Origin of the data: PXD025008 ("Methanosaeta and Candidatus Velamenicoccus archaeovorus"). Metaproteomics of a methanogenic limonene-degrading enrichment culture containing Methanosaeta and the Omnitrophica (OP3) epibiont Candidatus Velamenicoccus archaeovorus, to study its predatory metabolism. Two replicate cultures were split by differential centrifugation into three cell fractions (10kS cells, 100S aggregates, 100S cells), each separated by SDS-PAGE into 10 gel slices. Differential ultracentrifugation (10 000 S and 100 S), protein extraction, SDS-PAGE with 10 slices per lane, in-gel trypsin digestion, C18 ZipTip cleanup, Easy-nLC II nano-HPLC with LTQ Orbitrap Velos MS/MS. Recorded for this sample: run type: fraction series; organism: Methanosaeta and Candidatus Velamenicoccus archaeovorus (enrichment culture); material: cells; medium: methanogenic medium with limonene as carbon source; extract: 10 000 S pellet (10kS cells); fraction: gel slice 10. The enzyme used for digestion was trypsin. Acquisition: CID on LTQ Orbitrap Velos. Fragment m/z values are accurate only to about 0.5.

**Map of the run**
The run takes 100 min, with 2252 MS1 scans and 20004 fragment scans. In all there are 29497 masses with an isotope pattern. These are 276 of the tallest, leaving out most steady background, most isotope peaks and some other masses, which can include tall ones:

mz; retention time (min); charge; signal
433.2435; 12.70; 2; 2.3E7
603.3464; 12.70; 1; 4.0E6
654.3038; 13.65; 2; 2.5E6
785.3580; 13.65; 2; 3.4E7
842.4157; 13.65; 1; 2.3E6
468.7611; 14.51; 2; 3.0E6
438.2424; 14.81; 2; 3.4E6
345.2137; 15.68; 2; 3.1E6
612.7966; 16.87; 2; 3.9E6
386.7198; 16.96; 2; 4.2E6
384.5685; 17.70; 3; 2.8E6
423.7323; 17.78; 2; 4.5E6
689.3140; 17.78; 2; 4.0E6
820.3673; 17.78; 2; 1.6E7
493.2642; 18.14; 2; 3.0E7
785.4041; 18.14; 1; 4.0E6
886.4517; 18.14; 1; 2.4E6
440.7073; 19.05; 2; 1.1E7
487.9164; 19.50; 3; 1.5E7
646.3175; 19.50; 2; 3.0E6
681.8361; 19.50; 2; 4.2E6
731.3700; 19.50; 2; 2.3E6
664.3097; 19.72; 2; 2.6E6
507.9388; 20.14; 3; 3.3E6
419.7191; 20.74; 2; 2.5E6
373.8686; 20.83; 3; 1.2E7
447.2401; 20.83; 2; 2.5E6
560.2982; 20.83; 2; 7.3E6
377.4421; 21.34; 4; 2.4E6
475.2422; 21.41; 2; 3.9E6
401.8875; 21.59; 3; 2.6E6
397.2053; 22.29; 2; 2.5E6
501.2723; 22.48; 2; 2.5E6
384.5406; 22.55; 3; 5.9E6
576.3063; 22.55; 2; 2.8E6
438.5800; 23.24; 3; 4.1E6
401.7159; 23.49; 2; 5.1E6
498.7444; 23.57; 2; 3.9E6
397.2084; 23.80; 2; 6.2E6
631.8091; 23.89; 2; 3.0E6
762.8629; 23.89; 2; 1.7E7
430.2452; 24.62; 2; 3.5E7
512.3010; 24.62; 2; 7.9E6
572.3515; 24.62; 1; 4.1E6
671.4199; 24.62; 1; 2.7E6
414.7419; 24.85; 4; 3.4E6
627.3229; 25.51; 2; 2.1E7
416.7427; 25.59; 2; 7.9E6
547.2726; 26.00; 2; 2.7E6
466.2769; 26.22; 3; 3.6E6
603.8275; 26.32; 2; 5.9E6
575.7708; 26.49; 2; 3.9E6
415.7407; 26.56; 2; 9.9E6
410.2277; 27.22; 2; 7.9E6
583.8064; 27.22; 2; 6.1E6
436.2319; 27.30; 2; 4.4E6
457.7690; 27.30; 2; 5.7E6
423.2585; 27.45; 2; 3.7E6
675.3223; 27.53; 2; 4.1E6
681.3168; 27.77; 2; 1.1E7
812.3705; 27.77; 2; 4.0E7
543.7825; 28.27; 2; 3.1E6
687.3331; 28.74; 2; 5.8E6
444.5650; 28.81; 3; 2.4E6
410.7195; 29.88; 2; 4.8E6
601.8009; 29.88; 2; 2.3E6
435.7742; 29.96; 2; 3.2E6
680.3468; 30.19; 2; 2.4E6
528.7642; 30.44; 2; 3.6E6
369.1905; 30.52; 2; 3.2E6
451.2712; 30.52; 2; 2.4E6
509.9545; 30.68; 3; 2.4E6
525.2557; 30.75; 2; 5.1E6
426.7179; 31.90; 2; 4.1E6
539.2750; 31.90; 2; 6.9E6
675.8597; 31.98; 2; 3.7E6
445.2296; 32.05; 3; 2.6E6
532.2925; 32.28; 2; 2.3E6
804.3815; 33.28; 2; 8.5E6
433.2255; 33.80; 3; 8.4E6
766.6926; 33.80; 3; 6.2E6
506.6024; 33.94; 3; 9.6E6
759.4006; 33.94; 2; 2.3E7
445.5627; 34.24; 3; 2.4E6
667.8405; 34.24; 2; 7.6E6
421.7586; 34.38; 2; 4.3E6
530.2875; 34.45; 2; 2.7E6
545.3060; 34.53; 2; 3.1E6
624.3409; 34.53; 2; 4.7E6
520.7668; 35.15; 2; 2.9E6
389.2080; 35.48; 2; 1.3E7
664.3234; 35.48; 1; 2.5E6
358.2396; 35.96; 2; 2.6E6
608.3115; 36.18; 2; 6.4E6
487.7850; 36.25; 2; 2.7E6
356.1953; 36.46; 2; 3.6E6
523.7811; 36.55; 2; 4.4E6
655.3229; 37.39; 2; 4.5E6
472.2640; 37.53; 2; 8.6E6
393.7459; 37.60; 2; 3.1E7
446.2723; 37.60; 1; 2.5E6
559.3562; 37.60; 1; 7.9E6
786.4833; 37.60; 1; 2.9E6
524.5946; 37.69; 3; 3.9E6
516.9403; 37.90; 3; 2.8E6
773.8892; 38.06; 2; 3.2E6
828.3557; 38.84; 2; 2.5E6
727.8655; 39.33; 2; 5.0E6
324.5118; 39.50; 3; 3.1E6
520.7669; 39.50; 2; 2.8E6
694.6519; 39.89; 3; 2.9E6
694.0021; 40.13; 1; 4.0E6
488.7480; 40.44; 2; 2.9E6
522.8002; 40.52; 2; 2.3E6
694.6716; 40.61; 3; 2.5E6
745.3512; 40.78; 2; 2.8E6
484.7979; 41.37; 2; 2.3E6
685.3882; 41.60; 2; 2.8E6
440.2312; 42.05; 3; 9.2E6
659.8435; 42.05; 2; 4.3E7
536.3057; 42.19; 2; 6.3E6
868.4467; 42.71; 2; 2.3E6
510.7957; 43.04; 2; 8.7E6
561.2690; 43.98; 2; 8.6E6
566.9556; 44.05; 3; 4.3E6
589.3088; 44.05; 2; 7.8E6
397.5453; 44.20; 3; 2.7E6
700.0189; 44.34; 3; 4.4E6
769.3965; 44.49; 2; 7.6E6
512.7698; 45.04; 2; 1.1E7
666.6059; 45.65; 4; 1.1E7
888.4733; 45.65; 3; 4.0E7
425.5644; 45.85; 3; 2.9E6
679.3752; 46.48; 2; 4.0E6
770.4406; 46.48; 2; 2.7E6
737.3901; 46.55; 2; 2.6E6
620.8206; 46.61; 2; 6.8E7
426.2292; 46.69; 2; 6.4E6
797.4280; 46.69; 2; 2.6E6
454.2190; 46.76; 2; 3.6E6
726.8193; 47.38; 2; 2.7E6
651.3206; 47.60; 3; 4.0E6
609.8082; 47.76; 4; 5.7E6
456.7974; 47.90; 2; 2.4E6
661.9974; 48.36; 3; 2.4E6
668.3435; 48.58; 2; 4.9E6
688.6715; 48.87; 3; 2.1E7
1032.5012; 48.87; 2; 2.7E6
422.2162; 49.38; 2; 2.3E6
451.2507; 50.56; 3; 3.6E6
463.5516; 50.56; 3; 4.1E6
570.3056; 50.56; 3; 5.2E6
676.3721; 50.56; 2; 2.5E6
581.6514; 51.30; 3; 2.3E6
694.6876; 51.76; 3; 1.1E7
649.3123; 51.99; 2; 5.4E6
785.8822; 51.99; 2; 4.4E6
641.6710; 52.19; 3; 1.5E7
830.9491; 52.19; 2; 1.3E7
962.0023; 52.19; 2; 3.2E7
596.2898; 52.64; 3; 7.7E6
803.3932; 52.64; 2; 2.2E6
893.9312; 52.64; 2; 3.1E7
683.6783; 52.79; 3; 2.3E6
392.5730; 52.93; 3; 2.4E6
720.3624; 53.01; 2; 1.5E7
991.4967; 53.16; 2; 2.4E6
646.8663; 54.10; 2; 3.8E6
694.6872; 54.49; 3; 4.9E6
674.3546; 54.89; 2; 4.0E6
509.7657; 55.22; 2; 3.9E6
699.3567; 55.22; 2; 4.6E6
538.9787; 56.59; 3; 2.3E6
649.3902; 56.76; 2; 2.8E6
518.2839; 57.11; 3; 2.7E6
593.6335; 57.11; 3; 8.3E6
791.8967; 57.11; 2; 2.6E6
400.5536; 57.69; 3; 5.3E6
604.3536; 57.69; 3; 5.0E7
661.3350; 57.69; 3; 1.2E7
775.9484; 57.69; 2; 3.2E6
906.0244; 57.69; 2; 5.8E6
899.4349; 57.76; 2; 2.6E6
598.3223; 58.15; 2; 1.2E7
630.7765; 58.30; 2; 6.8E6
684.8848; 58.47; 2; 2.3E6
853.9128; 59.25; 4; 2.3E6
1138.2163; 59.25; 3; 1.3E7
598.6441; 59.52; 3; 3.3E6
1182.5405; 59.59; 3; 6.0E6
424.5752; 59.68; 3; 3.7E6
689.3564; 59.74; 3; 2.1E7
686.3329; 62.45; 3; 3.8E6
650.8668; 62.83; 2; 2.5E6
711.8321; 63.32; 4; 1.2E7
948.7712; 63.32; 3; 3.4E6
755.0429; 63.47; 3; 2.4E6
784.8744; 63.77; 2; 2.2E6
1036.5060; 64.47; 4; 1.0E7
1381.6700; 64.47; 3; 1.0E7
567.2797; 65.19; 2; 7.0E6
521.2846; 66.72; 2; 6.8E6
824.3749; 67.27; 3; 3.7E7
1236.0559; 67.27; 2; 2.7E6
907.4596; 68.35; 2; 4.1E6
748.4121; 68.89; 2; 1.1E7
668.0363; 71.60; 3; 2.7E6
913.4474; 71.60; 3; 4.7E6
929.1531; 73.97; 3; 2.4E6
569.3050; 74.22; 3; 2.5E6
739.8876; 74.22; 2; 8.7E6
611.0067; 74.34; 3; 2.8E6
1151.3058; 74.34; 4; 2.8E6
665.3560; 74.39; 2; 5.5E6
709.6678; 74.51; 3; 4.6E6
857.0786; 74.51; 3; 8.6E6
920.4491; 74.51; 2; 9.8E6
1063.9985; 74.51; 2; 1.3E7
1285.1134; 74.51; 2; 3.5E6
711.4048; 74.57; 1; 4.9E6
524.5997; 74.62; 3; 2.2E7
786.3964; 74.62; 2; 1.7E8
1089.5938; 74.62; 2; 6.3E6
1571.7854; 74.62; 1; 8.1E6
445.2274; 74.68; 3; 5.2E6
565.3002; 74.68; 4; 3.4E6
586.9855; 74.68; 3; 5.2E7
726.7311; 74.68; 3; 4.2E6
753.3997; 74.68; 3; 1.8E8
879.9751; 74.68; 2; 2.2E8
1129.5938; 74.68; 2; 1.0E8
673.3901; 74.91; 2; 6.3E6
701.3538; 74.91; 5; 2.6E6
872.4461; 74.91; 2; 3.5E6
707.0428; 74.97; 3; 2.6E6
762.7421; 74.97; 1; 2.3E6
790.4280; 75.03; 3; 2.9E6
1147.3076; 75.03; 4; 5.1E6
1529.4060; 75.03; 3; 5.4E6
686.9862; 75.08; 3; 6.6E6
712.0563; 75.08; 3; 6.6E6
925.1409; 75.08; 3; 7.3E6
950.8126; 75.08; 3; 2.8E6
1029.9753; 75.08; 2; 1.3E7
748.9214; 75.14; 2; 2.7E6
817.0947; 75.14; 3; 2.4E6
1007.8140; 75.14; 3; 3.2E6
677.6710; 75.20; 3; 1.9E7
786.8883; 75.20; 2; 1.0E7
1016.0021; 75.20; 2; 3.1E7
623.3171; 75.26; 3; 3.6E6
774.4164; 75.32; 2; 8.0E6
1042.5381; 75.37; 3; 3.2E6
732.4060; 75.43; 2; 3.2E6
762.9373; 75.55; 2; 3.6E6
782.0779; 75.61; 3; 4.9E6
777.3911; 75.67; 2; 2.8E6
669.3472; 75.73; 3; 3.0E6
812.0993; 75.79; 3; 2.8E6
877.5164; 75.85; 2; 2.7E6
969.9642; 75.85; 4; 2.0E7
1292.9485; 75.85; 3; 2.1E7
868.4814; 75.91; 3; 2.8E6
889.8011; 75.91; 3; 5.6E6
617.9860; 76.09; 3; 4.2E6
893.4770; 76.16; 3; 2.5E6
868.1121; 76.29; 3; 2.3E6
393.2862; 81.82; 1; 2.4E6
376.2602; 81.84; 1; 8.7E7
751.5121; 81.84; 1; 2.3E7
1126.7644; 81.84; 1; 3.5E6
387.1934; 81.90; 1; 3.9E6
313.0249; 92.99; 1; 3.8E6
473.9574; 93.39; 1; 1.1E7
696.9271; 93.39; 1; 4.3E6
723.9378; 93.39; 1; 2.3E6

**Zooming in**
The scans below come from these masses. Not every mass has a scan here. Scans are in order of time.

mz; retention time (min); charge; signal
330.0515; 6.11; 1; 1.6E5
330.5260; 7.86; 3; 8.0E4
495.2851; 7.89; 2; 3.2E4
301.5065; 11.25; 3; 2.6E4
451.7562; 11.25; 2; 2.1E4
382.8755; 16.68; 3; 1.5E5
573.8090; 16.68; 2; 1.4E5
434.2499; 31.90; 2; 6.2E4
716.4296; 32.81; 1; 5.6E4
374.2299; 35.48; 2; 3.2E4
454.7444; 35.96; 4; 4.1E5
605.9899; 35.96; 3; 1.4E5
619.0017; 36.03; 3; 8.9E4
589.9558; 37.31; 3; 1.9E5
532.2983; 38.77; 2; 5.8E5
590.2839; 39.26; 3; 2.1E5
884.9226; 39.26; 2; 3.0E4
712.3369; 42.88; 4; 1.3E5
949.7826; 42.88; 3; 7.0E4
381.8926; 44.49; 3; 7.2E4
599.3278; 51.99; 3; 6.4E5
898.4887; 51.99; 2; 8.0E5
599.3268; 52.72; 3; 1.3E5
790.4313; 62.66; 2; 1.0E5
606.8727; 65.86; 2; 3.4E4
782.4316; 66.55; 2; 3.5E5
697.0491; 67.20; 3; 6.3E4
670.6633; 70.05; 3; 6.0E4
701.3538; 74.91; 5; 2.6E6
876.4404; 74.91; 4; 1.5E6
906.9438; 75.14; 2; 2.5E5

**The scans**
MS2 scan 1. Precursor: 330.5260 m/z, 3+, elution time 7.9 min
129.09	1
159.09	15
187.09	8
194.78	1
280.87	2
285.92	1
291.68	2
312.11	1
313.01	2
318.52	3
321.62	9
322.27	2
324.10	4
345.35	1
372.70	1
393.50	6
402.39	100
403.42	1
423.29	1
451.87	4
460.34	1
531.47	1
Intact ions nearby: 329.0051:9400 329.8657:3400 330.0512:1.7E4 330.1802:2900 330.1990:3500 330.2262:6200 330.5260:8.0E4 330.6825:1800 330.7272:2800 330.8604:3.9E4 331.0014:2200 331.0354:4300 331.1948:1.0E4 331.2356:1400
Assignments:
402.39: y7++
451.87: y8++
187.09: b2+
159.09: a2+
321.62: b6-NH3++ or b6-H2O++
Call: SVNKTEAIK (high)

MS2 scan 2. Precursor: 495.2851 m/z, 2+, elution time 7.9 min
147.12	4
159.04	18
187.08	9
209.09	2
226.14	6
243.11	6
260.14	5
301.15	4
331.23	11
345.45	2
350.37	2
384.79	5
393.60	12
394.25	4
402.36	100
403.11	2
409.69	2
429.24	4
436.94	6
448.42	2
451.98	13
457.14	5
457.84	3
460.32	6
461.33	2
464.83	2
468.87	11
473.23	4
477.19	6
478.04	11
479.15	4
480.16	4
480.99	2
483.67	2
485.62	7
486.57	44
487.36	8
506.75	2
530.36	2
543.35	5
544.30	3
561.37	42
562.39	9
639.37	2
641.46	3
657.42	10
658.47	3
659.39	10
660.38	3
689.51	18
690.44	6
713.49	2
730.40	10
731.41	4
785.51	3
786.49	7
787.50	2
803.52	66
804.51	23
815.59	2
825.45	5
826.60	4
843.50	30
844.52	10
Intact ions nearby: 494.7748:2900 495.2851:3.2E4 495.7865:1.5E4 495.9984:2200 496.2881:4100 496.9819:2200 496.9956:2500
Same neutral mass as scan 1, at another charge and at about the same time. Shared peaks include scan 1's b2+, y7++ and y8++.
Assignments:
147.12: y1+
260.14: y2+
331.23: y3+
460.32: y4+
561.37: y5+
689.51: y6+
803.52: y7+
402.36: y7++
451.98: y8++
187.08: b2+
301.15: b3+
429.24: b4+
530.36: b5+
659.39: b6+
730.40: b7+
843.50: b8+
243.11: y2-NH3+
543.35: y5-H2O+
785.51: y7-H2O+
786.49: y7-NH3+
641.46: b6-H2O+
825.45: b8-H2O+
159.04: a2+
486.57: p-H2O++
461.33: y4+ 13C
562.39: y5+ 13C
660.38: b6+ 13C
690.44: y6+ 13C
731.41: b7+ 13C
787.50: y7-NH3+ 13C
804.51: y7+ 13C
844.52: b8+ 13C
Call: SVNKTEAIK (high)

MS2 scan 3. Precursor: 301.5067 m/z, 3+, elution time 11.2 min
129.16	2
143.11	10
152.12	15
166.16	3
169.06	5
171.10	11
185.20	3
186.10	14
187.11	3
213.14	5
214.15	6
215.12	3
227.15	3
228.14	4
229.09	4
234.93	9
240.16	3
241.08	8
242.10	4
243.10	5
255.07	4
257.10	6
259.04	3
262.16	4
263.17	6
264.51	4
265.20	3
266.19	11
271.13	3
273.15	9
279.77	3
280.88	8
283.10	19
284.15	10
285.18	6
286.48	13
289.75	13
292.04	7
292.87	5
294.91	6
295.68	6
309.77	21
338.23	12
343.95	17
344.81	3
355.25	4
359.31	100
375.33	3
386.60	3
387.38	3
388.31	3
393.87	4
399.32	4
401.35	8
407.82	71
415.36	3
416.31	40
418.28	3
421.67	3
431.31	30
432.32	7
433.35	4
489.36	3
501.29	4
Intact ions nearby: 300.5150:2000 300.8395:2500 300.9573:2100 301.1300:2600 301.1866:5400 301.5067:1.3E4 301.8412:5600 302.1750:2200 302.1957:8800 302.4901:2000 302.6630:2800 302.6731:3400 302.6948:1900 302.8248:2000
Assignments:
152.12: y2++
418.28: y3+
266.19: y4++
309.77: y5++
359.31: y6++
416.31: y7++
186.10: b2+
Call: ANVSLDRK (high)

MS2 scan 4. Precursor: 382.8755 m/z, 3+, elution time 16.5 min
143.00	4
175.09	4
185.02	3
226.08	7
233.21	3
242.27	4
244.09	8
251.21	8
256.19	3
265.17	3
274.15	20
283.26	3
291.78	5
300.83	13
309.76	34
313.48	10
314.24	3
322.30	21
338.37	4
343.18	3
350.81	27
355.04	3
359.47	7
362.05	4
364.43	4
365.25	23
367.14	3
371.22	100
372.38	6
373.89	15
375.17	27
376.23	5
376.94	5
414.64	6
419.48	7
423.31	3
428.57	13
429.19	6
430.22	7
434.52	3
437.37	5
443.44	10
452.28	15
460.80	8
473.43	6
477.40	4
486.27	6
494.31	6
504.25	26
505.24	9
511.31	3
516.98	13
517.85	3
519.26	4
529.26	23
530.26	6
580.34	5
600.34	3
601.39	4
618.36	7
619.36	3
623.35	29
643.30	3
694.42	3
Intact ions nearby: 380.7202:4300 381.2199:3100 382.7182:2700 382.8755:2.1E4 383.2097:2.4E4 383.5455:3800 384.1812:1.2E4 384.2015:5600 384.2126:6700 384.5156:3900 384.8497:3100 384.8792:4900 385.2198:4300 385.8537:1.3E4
Assignments:
175.09: y1+
274.15: y2+
375.17: y3+
504.25: y4+
618.36: y5+
309.76: y5++
452.28: y8++
244.09: b2+
343.18: b3+
430.22: b4+
529.26: b5+
265.17: b5++
643.30: b6+
322.30: b6++
486.27: y4-H2O+
300.83: y5-H2O++
443.44: y8-H2O++
226.08: b2-H2O+
376.23: y3+ 13C
505.24: y4+ 13C
530.26: b5+ 13C
619.36: y5+ 13C
Call: DKVSVNETVR (high)

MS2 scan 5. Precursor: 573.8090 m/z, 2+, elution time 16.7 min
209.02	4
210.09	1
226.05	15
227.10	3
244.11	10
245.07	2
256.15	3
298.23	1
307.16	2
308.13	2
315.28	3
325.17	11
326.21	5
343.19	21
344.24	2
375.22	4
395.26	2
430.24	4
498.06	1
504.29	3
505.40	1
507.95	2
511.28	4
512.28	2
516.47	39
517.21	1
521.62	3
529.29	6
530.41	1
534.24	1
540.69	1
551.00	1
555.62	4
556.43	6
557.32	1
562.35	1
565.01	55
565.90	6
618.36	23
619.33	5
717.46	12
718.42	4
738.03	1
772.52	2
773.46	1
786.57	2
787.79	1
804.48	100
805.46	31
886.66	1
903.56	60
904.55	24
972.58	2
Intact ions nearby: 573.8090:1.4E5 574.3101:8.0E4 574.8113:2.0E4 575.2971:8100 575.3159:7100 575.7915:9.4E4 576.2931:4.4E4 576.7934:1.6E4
The same neutral mass as scan 4, in a different charge state and at about the same time. The peaks in common include scan 4's b2+, b3+, b4+, b5+, y3+, y4+ and y5+.
Assignments:
375.22: y3+
504.29: y4+
618.36: y5+
717.46: y6+
804.48: y7+
903.56: y8+
516.47: y9++
244.11: b2+
343.19: b3+
430.24: b4+
529.29: b5+
256.15: y2-H2O+
226.05: b2-H2O+
325.17: b3-H2O+
511.28: b5-H2O+
315.28: a3+
565.01: p-H2O++
530.41: b5+ 13C
619.33: y5+ 13C
718.42: y6+ 13C
805.46: y7+ 13C
904.55: y8+ 13C
Call: DKVSVNETVR (high)

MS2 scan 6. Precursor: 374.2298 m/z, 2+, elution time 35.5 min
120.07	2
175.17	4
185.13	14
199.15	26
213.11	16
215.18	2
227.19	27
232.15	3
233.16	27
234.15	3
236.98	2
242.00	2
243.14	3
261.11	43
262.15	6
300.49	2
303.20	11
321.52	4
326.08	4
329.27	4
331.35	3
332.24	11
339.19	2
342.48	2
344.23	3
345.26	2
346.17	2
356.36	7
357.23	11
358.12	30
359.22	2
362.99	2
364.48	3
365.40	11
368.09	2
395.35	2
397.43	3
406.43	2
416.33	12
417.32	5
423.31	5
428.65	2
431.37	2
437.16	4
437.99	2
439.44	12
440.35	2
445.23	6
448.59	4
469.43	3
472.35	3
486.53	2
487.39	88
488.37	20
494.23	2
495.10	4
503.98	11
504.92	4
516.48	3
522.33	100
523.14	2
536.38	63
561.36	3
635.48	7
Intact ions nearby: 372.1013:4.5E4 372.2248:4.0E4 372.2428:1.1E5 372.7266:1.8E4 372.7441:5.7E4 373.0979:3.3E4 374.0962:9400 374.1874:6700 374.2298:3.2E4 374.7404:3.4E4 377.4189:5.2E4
Assignments:
175.17: y1+
232.15: y2+
303.20: y3+
416.33: y4+
487.39: y5+
261.11: b2+
332.24: b3+
445.23: b4+
516.48: b5+
215.18: y2-NH3+
243.14: b2-H2O+
233.16: a2+
365.40: p-H2O++
488.37: y5+ 13C
Call: FLALAGR (high)

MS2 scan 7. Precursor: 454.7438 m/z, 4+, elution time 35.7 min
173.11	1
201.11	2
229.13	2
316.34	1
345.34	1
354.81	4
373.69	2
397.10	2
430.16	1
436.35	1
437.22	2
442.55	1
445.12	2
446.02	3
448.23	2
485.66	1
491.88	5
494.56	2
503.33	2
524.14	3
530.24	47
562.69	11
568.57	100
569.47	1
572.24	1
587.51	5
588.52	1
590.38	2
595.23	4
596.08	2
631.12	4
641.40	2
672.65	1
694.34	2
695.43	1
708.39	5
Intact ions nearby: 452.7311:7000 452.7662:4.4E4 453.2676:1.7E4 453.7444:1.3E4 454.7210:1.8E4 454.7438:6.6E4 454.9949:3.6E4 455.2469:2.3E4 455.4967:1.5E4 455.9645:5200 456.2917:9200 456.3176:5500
Assignments:
491.88: y13+++
530.24: y14+++
568.57: y15+++
201.11: a2+
562.69: y15-H2O+++ or y15-NH3+++
Call: IDDNTRIEIDKSAIGR (high)

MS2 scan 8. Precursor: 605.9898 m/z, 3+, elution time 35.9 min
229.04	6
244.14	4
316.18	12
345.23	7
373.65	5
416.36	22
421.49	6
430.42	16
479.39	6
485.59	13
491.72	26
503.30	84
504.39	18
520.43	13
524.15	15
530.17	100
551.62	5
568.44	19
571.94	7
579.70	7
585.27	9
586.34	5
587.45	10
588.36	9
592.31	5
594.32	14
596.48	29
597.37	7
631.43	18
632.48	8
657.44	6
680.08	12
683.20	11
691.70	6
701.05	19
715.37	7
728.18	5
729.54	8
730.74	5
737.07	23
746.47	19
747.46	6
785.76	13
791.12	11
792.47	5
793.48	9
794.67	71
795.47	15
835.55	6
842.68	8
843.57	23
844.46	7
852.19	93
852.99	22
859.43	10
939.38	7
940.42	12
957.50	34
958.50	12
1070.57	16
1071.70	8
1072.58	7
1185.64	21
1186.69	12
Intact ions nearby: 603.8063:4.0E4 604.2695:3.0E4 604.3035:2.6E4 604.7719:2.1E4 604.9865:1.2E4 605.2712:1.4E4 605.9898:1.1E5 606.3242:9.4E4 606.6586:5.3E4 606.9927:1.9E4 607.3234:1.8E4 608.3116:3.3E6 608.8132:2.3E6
Assignments:
345.23: y3+
416.36: y4+
503.30: y5+
631.43: y6+
746.47: y7+
859.43: y8+
430.42: y8++
551.62: y10++
680.08: y12++
737.07: y13++
794.67: y14++
530.17: y14+++
852.19: y15++
568.44: y15+++
229.04: b2+
715.37: b6+
957.50: b8+
479.39: b8++
1070.57: b9+
1185.64: b10+
657.44: b11++
701.05: b12++
421.49: y8-H2O++
316.18: a3+
491.72: y13+++ or b13+++
504.39: y5+ 13C
632.48: y6+ 13C
747.46: y7+ 13C
958.50: b8+ 13C
1071.70: b9+ 13C
1186.69: b10+ 13C
Call: IDDNTRIEIDKSAIGR (high)

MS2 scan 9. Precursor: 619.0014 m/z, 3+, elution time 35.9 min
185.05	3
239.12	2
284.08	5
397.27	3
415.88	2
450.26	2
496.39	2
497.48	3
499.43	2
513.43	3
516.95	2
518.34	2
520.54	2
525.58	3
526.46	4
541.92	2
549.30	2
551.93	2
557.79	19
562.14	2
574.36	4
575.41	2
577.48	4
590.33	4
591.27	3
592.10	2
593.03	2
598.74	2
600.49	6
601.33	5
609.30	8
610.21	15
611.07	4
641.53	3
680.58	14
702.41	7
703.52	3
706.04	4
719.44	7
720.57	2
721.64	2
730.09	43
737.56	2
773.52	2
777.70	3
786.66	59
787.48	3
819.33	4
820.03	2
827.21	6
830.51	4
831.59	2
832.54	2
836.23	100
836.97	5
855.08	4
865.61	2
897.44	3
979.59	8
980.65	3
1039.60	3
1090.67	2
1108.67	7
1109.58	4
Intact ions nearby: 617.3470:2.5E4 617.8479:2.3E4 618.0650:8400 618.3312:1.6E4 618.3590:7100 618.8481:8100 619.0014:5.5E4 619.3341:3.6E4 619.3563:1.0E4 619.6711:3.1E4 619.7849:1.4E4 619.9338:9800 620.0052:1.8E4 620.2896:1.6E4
Assignments:
574.36: y5+
702.41: y6+
830.51: y8+
680.58: y12++
730.09: y13++
786.66: y14++
836.23: y15++
557.79: y15+++
397.27: b4+
496.39: b5+
513.43: b9++
577.48: b11++
641.53: b12++
706.04: b13++
855.08: b16++
575.41: y5+ 13C
703.52: y6+ 13C
831.59: y8+ 13C
Call: AIVIVDREEGAQENLAK (high)

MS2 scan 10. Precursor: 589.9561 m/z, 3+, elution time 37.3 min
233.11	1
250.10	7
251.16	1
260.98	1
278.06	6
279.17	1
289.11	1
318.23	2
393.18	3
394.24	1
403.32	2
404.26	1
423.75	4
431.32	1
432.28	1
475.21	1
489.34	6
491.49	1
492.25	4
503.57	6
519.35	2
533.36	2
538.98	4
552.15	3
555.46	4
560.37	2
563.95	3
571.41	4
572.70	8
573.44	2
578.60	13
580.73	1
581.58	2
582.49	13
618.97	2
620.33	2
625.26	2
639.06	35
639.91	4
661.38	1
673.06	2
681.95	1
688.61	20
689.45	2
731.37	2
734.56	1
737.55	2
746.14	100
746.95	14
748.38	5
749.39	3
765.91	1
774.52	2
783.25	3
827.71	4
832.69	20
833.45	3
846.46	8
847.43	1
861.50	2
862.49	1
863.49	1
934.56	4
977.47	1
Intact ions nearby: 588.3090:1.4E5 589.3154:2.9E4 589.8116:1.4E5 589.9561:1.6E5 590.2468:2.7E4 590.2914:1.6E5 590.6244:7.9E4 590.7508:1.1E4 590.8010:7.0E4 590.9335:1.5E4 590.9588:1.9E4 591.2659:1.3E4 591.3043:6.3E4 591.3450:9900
Assignments:
503.57: y9++
538.98: y10++
582.49: y11++
639.06: y12++
688.61: y13++
746.14: y14++
827.71: y15++
278.06: b2+
393.18: b3+
492.25: b4+
250.10: a2+
394.24: b3+ 13C
Call: NYDVISAPNGEEGFKK (high)

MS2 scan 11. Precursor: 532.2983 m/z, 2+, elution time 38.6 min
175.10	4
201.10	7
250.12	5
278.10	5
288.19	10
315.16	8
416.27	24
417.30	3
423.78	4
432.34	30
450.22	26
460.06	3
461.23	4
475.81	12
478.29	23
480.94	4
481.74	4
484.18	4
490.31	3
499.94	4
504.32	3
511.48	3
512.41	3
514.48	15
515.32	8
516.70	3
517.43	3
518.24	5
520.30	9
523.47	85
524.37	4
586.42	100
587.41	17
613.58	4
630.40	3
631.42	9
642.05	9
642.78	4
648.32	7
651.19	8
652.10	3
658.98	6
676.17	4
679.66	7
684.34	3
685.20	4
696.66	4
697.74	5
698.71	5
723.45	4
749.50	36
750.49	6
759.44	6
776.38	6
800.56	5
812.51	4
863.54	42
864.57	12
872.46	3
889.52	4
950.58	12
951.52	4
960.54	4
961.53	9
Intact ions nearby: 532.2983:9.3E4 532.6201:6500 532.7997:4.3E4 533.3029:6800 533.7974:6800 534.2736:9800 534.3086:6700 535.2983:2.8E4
Assignments:
175.10: y1+
288.19: y2+
416.27: y3+
586.42: y5+
749.50: y6+
863.54: y7+
432.34: y7++
950.58: y8+
475.81: y8++
201.10: b2+
315.16: b3+
478.29: b4+
648.32: b6+
776.38: b7+
889.52: b8+
512.41: y4-NH3+
461.23: b4-NH3+
518.24: b5-NH3+
630.40: b6-H2O+
631.42: b6-NH3+
759.44: b7-NH3+
872.46: b8-NH3+
450.22: a4+
523.47: p-H2O++
417.30: y3+ 13C
587.41: y5+ 13C
750.49: y6+ 13C
864.57: y7+ 13C
951.52: y8+ 13C
Call: LSNYGLQLR (high)

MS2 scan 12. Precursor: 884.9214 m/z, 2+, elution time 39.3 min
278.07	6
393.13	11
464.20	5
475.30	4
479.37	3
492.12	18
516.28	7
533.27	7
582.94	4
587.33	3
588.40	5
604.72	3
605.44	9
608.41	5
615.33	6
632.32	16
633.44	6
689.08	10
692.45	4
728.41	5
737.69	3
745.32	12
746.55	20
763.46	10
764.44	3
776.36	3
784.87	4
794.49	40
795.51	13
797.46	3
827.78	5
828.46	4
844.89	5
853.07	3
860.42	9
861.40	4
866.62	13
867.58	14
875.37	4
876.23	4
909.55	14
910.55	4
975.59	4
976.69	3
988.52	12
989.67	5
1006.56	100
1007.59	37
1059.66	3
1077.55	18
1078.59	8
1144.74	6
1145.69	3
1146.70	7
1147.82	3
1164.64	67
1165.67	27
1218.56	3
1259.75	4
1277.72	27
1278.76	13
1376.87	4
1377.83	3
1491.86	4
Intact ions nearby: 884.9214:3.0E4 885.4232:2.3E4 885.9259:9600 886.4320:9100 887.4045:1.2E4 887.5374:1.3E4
Relative to scan 10, this peptide measures about 0.98 Da heavier. The peaks in common include that scan's b2+, b3+, b4+, y11++ and y13++.
Assignments:
479.37: y4+
608.41: y5+
794.49: y7+
909.55: y8+
1006.56: y9+
1077.55: y10+
1164.64: y11+
582.94: y11++
1277.72: y12+
1376.87: y13+
689.08: y13++
1491.86: y14+
278.07: b2+
393.13: b3+
492.12: b4+
605.44: b5+
692.45: b6+
763.46: b7+
860.42: b8+
975.59: b9+
988.52: y9-H2O+
1059.66: y10-H2O+
1146.70: y11-H2O+
1259.75: y12-H2O+
475.30: b4-NH3+
587.33: b5-H2O+
588.40: b5-NH3+
745.32: b7-H2O+
464.20: a4+
746.55: y14++ or b7-NH3+
764.44: b7+ 13C
795.51: y7+ 13C
861.40: b8+ 13C
910.55: y8+ 13C
989.67: y9-H2O+ 13C
1007.59: y9+ 13C
1078.59: y10+ 13C
1147.82: y11-H2O+ 13C
1165.67: y11+ 13C
1278.76: y12+ 13C
1377.83: y13+ 13C
Call: NYDVISAPN(deam)GEEGFKK (high)

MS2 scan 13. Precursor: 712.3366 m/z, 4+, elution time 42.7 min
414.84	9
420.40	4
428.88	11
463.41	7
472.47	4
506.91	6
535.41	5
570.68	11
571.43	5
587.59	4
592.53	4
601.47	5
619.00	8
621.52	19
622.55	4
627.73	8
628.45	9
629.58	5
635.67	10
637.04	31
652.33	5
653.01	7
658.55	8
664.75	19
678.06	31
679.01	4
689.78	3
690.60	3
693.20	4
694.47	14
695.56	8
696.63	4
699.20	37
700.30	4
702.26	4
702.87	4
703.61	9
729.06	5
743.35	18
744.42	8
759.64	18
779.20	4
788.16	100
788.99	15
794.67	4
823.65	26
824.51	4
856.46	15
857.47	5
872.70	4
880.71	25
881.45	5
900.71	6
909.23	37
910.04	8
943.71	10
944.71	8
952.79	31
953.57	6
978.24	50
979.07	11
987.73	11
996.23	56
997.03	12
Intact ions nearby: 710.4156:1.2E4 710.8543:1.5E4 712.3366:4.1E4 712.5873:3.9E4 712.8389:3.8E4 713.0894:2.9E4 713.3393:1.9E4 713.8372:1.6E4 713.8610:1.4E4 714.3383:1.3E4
Assignments:
621.52: y12++
678.06: y13++
759.64: y14++
788.16: y15++
823.65: y16++
880.71: y17++
909.23: y18++
952.79: y19++
635.67: y19+++
996.23: y20++
628.45: b5+
743.35: b6+
856.46: b7+
428.88: b7++
637.04: b12++
943.71: y19-H2O++ or b8+
629.58: b5+ 13C
744.42: b6+ 13C
857.47: b7+ 13C
Call: ERVDQDLSSGNAGYLTGASHEDLQAGR (high)

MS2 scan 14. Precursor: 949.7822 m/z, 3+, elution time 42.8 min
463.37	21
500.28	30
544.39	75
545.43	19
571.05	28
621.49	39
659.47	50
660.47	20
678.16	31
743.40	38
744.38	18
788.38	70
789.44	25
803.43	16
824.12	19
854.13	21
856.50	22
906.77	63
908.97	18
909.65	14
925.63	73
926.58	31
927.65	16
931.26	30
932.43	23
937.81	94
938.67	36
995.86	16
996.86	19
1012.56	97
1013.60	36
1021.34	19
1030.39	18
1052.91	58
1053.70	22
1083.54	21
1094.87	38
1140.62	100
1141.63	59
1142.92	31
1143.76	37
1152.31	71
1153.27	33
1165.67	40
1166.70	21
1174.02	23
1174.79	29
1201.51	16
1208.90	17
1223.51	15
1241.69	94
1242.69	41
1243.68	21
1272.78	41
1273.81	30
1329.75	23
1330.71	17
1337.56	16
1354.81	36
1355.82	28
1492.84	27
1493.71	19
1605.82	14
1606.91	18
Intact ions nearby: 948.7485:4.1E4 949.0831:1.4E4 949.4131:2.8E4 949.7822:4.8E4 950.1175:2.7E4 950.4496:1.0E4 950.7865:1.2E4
Assignments:
544.39: y5+
659.47: y6+
788.38: y7+
925.63: y8+
1012.56: y9+
1083.54: y10+
1140.62: y11+
571.05: y11++
1241.69: y12+
621.49: y12++
1354.81: y13+
678.16: y13++
995.86: y20++
1052.91: y21++
1174.02: y23++
906.77: y26+++
500.28: b4+
743.40: b6+
856.50: b7+
1201.51: b11+
1329.75: b13+
1492.84: b14+
1605.82: b15+
803.43: b15++
854.13: b16++
1094.87: b21++
1152.31: b22++
1208.90: b23++
463.37: y8++ or b8-H2O++
908.97: y18++ or b18-H2O++
1272.78: b24++ or b12+
545.43: y5+ 13C
660.47: y6+ 13C
744.38: b6+ 13C
789.44: y7+ 13C
926.58: y8+ 13C
1013.60: y9+ 13C
1141.63: y11+ 13C
1242.69: y12+ 13C
1330.71: b13+ 13C
1355.82: y13+ 13C
1493.71: b14+ 13C
Call: ERVDQDLSSGNAGYLTGASHEDLQAGR isolated at M+1 (high)

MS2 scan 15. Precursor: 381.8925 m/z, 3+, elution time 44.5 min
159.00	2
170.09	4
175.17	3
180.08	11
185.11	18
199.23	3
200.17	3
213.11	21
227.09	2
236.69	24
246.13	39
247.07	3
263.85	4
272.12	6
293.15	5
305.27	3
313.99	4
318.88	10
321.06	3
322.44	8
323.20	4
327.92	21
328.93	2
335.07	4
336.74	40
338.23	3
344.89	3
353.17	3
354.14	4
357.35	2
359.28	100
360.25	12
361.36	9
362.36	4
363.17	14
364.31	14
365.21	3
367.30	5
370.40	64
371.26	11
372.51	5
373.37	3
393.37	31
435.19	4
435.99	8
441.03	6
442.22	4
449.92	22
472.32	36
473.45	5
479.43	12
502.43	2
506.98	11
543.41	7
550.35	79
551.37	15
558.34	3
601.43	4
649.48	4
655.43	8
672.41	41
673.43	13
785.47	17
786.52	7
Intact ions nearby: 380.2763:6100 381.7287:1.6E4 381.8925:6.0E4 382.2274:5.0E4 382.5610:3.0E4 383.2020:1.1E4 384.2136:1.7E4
Assignments:
175.17: y1+
246.13: y2+
359.28: y3+
180.08: y3++
472.32: y4+
236.69: y4++
601.43: y5+
479.43: y8++
543.41: b4+
672.41: b5+
336.74: b5++
785.47: b6+
393.37: b6++
449.92: b7++
327.92: b5-H2O++
360.25: y3+ 13C
473.45: y4+ 13C
673.43: b5+ 13C
786.52: b6+ 13C
Call: WRVTEIIAR (high)

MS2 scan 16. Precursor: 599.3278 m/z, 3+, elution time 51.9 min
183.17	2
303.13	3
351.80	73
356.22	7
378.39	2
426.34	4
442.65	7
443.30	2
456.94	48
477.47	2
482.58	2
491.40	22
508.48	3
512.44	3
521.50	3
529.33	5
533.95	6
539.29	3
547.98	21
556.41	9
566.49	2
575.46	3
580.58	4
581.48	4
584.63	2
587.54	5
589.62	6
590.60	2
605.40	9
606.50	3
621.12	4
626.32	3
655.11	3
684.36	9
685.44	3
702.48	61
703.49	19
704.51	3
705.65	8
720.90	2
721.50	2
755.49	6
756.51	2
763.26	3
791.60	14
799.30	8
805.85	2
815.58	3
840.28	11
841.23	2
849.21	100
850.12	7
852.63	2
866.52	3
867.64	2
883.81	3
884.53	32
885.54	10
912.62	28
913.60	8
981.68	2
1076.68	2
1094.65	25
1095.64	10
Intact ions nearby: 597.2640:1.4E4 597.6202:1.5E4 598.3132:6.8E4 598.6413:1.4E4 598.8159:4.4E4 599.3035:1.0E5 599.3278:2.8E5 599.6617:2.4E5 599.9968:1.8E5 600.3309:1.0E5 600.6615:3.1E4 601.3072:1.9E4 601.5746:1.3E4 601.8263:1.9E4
Assignments:
508.48: y4+
605.40: y5+
702.48: y6+
351.80: y6++
815.58: y7+
912.62: y8+
456.94: y8++
521.50: y9++
621.12: y11++
356.22: b4+
443.30: b5+
556.41: b6+
684.36: b7+
755.49: b8+
378.39: b8++
884.53: b9+
981.68: b10+
1094.65: b11+
183.17: b2-NH3+
426.34: b5-NH3+
866.52: b9-H2O+
1076.68: b11-H2O+
491.40: b10++ or y4-NH3+
547.98: b11++ or y10-H2O++
606.50: y5+ 13C
703.49: y6+ 13C
756.51: b8+ 13C
885.54: b9+ 13C
913.60: y8+ 13C
1095.64: b11+ 13C
Call: AQGVSLQAEPLPPGLYR (high)

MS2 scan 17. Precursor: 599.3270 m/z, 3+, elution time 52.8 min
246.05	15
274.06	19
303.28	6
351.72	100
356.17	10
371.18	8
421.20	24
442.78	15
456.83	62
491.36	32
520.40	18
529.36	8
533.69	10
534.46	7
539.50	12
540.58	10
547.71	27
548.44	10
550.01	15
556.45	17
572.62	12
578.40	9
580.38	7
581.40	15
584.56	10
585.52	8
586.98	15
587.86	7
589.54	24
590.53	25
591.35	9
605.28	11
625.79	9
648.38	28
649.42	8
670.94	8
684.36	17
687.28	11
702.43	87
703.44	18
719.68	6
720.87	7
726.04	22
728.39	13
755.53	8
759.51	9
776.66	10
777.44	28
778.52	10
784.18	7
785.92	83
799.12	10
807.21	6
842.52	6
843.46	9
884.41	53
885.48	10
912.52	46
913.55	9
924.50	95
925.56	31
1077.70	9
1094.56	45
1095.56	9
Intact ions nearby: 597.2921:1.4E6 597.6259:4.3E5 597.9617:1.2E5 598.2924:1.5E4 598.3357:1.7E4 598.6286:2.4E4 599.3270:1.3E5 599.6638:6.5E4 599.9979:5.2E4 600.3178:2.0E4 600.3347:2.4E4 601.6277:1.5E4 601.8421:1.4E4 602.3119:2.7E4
The same precursor as scan 16. Recurring here: that scan's b8+, b9+, b11+, y5+, y6+, y6++, y8+ and y8++.
Assignments:
605.28: y5+
303.28: y5++
702.43: y6+
351.72: y6++
912.52: y8+
456.83: y8++
799.12: y15++
356.17: b4+
684.36: b7+
755.53: b8+
884.41: b9+
442.78: b9++
491.36: b10++
1094.56: b11+
547.71: b11++ or y10-H2O++
703.44: y6+ 13C
885.48: b9+ 13C
913.55: y8+ 13C
1095.56: b11+ 13C
Call: AQGVSLQAEPLPPGLYR (high)

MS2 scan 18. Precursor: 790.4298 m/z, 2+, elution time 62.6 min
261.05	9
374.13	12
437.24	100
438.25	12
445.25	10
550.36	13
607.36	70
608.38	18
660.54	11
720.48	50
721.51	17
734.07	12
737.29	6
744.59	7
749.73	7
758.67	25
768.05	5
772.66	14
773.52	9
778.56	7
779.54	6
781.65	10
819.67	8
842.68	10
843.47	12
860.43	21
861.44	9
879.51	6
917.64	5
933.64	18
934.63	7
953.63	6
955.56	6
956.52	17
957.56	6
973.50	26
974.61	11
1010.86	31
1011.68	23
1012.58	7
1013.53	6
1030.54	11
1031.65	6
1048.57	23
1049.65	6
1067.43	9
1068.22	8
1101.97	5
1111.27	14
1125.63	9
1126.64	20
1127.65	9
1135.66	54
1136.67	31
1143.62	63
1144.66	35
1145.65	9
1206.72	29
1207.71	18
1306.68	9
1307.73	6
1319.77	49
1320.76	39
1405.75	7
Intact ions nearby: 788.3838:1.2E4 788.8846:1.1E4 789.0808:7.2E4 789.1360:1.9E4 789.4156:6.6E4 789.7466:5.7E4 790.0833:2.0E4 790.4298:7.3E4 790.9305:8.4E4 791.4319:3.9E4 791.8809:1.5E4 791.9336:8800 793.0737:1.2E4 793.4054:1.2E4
Assignments:
437.24: y3+
550.36: y4+
607.36: y5+
720.48: y6+
819.67: y7+
933.64: y8+
1048.57: y9+
1135.66: y10+
1206.72: y11+
1319.77: y12+
660.54: y12++
734.07: y13++
261.05: b2+
374.13: b3+
445.25: b4+
860.43: b8+
973.50: b9+
1030.54: b10+
1143.62: b11+
1306.68: b12+
1405.75: b13+
843.47: b8-NH3+
955.56: b9-H2O+
956.52: b9-NH3+
1125.63: b11-H2O+
1126.64: b11-NH3+
781.65: p-H2O++
438.25: y3+ 13C
608.38: y5+ 13C
721.51: y6+ 13C
861.44: b8+ 13C
934.63: y8+ 13C
957.56: b9-NH3+ 13C
974.61: b9+ 13C
1049.65: y9+ 13C
1127.65: b11-NH3+ 13C
1136.67: y10+ 13C
1144.66: b11+ 13C
1207.71: y11+ 13C
1307.73: b12+ 13C
1320.76: y12+ 13C
Call: IM(ox)LASDNVLGIYVR (high)

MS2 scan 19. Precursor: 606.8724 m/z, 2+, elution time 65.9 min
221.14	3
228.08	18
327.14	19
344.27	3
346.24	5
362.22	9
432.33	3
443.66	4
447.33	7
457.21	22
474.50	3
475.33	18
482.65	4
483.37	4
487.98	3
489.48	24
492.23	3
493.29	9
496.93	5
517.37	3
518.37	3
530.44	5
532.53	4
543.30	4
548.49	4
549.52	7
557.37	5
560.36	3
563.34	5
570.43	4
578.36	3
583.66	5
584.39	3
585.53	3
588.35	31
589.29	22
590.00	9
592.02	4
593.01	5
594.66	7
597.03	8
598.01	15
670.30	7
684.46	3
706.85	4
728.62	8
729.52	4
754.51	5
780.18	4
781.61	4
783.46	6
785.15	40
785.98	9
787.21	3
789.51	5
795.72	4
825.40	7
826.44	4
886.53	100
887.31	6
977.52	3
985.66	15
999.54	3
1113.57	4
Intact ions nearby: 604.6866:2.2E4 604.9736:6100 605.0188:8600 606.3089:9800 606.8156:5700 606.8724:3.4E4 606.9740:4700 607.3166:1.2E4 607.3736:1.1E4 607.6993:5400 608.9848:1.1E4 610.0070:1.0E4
Assignments:
432.33: y4+
563.34: y5+
789.51: y7+
886.53: y8+
985.66: y9+
493.29: y9++
228.08: b2+
327.14: b3+
781.61: b7+
977.52: b9-H2O+
598.01: p-H2O++
Call: INVPILMLTAK (medium)

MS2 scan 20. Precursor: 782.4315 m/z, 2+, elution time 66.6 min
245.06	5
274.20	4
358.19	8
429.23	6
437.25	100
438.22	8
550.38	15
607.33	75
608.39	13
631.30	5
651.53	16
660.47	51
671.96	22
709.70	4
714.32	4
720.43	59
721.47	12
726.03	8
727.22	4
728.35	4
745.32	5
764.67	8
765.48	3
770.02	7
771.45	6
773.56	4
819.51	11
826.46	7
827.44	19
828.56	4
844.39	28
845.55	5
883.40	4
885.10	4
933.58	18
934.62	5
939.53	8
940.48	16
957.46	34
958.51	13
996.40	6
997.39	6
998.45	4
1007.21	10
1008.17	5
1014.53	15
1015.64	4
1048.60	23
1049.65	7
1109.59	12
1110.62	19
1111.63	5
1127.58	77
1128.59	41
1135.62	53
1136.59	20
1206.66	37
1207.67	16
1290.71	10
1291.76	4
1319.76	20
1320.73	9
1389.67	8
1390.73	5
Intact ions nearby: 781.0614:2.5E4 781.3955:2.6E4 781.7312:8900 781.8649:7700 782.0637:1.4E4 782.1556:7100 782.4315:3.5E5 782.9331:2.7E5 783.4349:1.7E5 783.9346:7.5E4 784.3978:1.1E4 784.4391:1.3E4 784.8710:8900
Compared with scan 18, this peptide measures about 16.00 Da lighter. Shared peaks include that scan's y6+, y7+, y8+, y9+, y10+, y11+, y12+ and y12++. Shifted by that mass: that scan's b2+ to 245.06, b3+ to 358.19, b4+ to 429.23, b8+ to 844.39, b9+ to 957.46.
Assignments:
274.20: y2+
437.25: y3+
550.38: y4+
607.33: y5+
720.43: y6+
819.51: y7+
933.58: y8+
1048.60: y9+
1135.62: y10+
1206.66: y11+
1319.76: y12+
660.47: y12++
726.03: y13++
245.06: b2+
358.19: b3+
429.23: b4+
631.30: b6+
745.32: b7+
844.39: b8+
957.46: b9+
1014.53: b10+
1127.58: b11+
1290.71: b12+
1389.67: b13+
651.53: y12-H2O++
728.35: b7-NH3+
826.46: b8-H2O+
827.44: b8-NH3+
939.53: b9-H2O+
940.48: b9-NH3+
1109.59: b11-H2O+
1110.62: b11-NH3+
773.56: p-H2O++
438.22: y3+ 13C
608.39: y5+ 13C
721.47: y6+ 13C
828.56: b8-NH3+ 13C
845.55: b8+ 13C
934.62: y8+ 13C
958.51: b9+ 13C
1015.64: b10+ 13C
1049.65: y9+ 13C
1111.63: b11-NH3+ 13C
1128.59: b11+ 13C
1136.59: y10+ 13C
1207.67: y11+ 13C
1291.76: b12+ 13C
1320.73: y12+ 13C
1390.73: b13+ 13C
Call: IMLASDNVLGIYVR (high)

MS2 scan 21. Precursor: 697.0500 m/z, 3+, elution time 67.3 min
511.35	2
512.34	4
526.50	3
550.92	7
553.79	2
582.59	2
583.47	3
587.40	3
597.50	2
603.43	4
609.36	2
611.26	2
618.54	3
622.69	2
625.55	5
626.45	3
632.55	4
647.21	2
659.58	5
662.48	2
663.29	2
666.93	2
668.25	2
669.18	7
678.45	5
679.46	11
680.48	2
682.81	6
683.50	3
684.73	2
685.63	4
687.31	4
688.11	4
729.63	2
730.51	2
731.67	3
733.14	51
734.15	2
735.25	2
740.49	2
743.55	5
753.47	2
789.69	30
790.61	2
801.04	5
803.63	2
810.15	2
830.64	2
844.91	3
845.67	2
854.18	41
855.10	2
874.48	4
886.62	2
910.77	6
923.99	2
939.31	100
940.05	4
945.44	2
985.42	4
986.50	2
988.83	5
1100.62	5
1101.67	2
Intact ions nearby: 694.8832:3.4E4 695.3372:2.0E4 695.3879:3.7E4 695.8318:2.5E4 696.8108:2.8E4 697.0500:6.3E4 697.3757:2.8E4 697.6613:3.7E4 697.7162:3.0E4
Assignments:
603.43: y5+
731.67: y6+
733.14: y13++
789.69: y14++
854.18: y15++
910.77: y16++
939.31: y17++
988.83: y18++
512.34: b5+
625.55: b6+
753.47: b8+
679.46: b13++
Call: IVGLELGADDYIVKPFSPR (high)

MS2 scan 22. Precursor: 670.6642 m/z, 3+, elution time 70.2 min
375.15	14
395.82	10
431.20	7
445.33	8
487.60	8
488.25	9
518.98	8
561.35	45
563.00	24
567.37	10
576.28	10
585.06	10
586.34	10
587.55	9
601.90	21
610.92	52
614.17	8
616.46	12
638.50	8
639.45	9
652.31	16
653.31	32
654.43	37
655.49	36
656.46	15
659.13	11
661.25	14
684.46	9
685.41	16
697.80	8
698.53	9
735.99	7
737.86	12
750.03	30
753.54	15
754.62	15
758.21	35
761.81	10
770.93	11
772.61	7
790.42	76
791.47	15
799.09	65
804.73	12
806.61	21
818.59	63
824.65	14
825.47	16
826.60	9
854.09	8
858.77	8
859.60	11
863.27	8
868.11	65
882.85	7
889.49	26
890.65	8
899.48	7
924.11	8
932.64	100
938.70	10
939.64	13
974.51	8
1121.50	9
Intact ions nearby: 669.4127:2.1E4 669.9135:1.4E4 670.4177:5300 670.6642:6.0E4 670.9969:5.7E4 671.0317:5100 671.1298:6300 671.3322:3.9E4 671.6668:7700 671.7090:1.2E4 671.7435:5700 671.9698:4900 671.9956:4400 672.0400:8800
Assignments:
375.15: y3+
488.25: y4+
616.46: y5+
790.42: y6+
395.82: y6++
889.49: y7+
518.98: y8++
576.28: y9++
685.41: y11++
974.51: b9+
487.60: b9++
1121.50: b10+
561.35: b10++
610.92: b11++
697.80: b12++
761.81: b13++
818.59: b14++
868.11: b15++
932.64: b16++
601.90: b11-H2O++
445.33: y7++ or a4+
791.47: y6+ 13C
890.65: y7+ 13C
Call: TYHAAPFADFVC(pam)QIVEK (high)

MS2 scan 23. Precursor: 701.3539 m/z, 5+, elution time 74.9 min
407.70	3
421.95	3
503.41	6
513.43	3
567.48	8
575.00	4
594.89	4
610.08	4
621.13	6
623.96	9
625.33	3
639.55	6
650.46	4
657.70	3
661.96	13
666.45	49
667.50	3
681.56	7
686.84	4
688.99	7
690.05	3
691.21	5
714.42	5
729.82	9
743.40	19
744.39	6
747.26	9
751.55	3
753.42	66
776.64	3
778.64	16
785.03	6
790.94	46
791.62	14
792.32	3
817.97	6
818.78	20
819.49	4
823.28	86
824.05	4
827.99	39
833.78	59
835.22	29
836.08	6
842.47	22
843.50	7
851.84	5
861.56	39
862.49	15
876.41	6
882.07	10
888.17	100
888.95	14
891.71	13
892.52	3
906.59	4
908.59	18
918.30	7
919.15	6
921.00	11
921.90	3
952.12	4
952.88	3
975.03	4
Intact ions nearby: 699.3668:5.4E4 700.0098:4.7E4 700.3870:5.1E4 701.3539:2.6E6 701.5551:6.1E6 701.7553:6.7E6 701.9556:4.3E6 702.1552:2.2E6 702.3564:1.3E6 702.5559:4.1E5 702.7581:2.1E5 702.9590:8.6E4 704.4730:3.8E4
Assignments:
861.56: y14++
790.94: y20+++
833.78: y21+++
888.17: y22+++
921.00: y23+++
743.40: b7+
842.47: b8+
778.64: b14++
835.22: b15++
891.71: b16++
623.96: b11++ or b17+++
753.42: y19+++ or y12++
744.39: b7+ 13C
843.50: b8+ 13C
Call: TLGKEDVVYQLATHILSEEVTHEEMFENLK (high)

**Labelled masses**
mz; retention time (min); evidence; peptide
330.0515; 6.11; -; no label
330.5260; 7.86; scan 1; SVNKTEAIK
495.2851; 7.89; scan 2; SVNKTEAIK
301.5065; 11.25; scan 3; ANVSLDRK
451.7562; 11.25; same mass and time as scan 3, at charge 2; ANVSLDRK
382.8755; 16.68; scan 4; DKVSVNETVR
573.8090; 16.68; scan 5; DKVSVNETVR
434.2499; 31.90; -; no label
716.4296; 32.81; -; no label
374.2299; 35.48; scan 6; FLALAGR
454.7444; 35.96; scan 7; IDDNTRIEIDKSAIGR
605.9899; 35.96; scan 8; IDDNTRIEIDKSAIGR
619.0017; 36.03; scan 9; AIVIVDREEGAQENLAK
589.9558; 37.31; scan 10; NYDVISAPNGEEGFKK
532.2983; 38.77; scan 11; LSNYGLQLR
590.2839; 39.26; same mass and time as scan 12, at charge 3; NYDVISAPN(deam)GEEGFKK
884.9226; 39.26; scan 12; NYDVISAPN(deam)GEEGFKK
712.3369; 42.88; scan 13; ERVDQDLSSGNAGYLTGASHEDLQAGR
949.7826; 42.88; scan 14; ERVDQDLSSGNAGYLTGASHEDLQAGR isolated at M+1
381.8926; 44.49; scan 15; WRVTEIIAR
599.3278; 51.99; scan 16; AQGVSLQAEPLPPGLYR
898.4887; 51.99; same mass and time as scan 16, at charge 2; AQGVSLQAEPLPPGLYR
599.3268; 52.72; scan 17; AQGVSLQAEPLPPGLYR
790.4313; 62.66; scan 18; IM(ox)LASDNVLGIYVR
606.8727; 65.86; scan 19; INVPILMLTAK (uncertain)
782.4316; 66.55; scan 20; IMLASDNVLGIYVR
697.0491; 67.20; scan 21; IVGLELGADDYIVKPFSPR
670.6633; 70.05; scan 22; TYHAAPFADFVC(pam)QIVEK
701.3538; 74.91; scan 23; TLGKEDVVYQLATHILSEEVTHEEMFENLK
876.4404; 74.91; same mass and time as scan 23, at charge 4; TLGKEDVVYQLATHILSEEVTHEEMFENLK
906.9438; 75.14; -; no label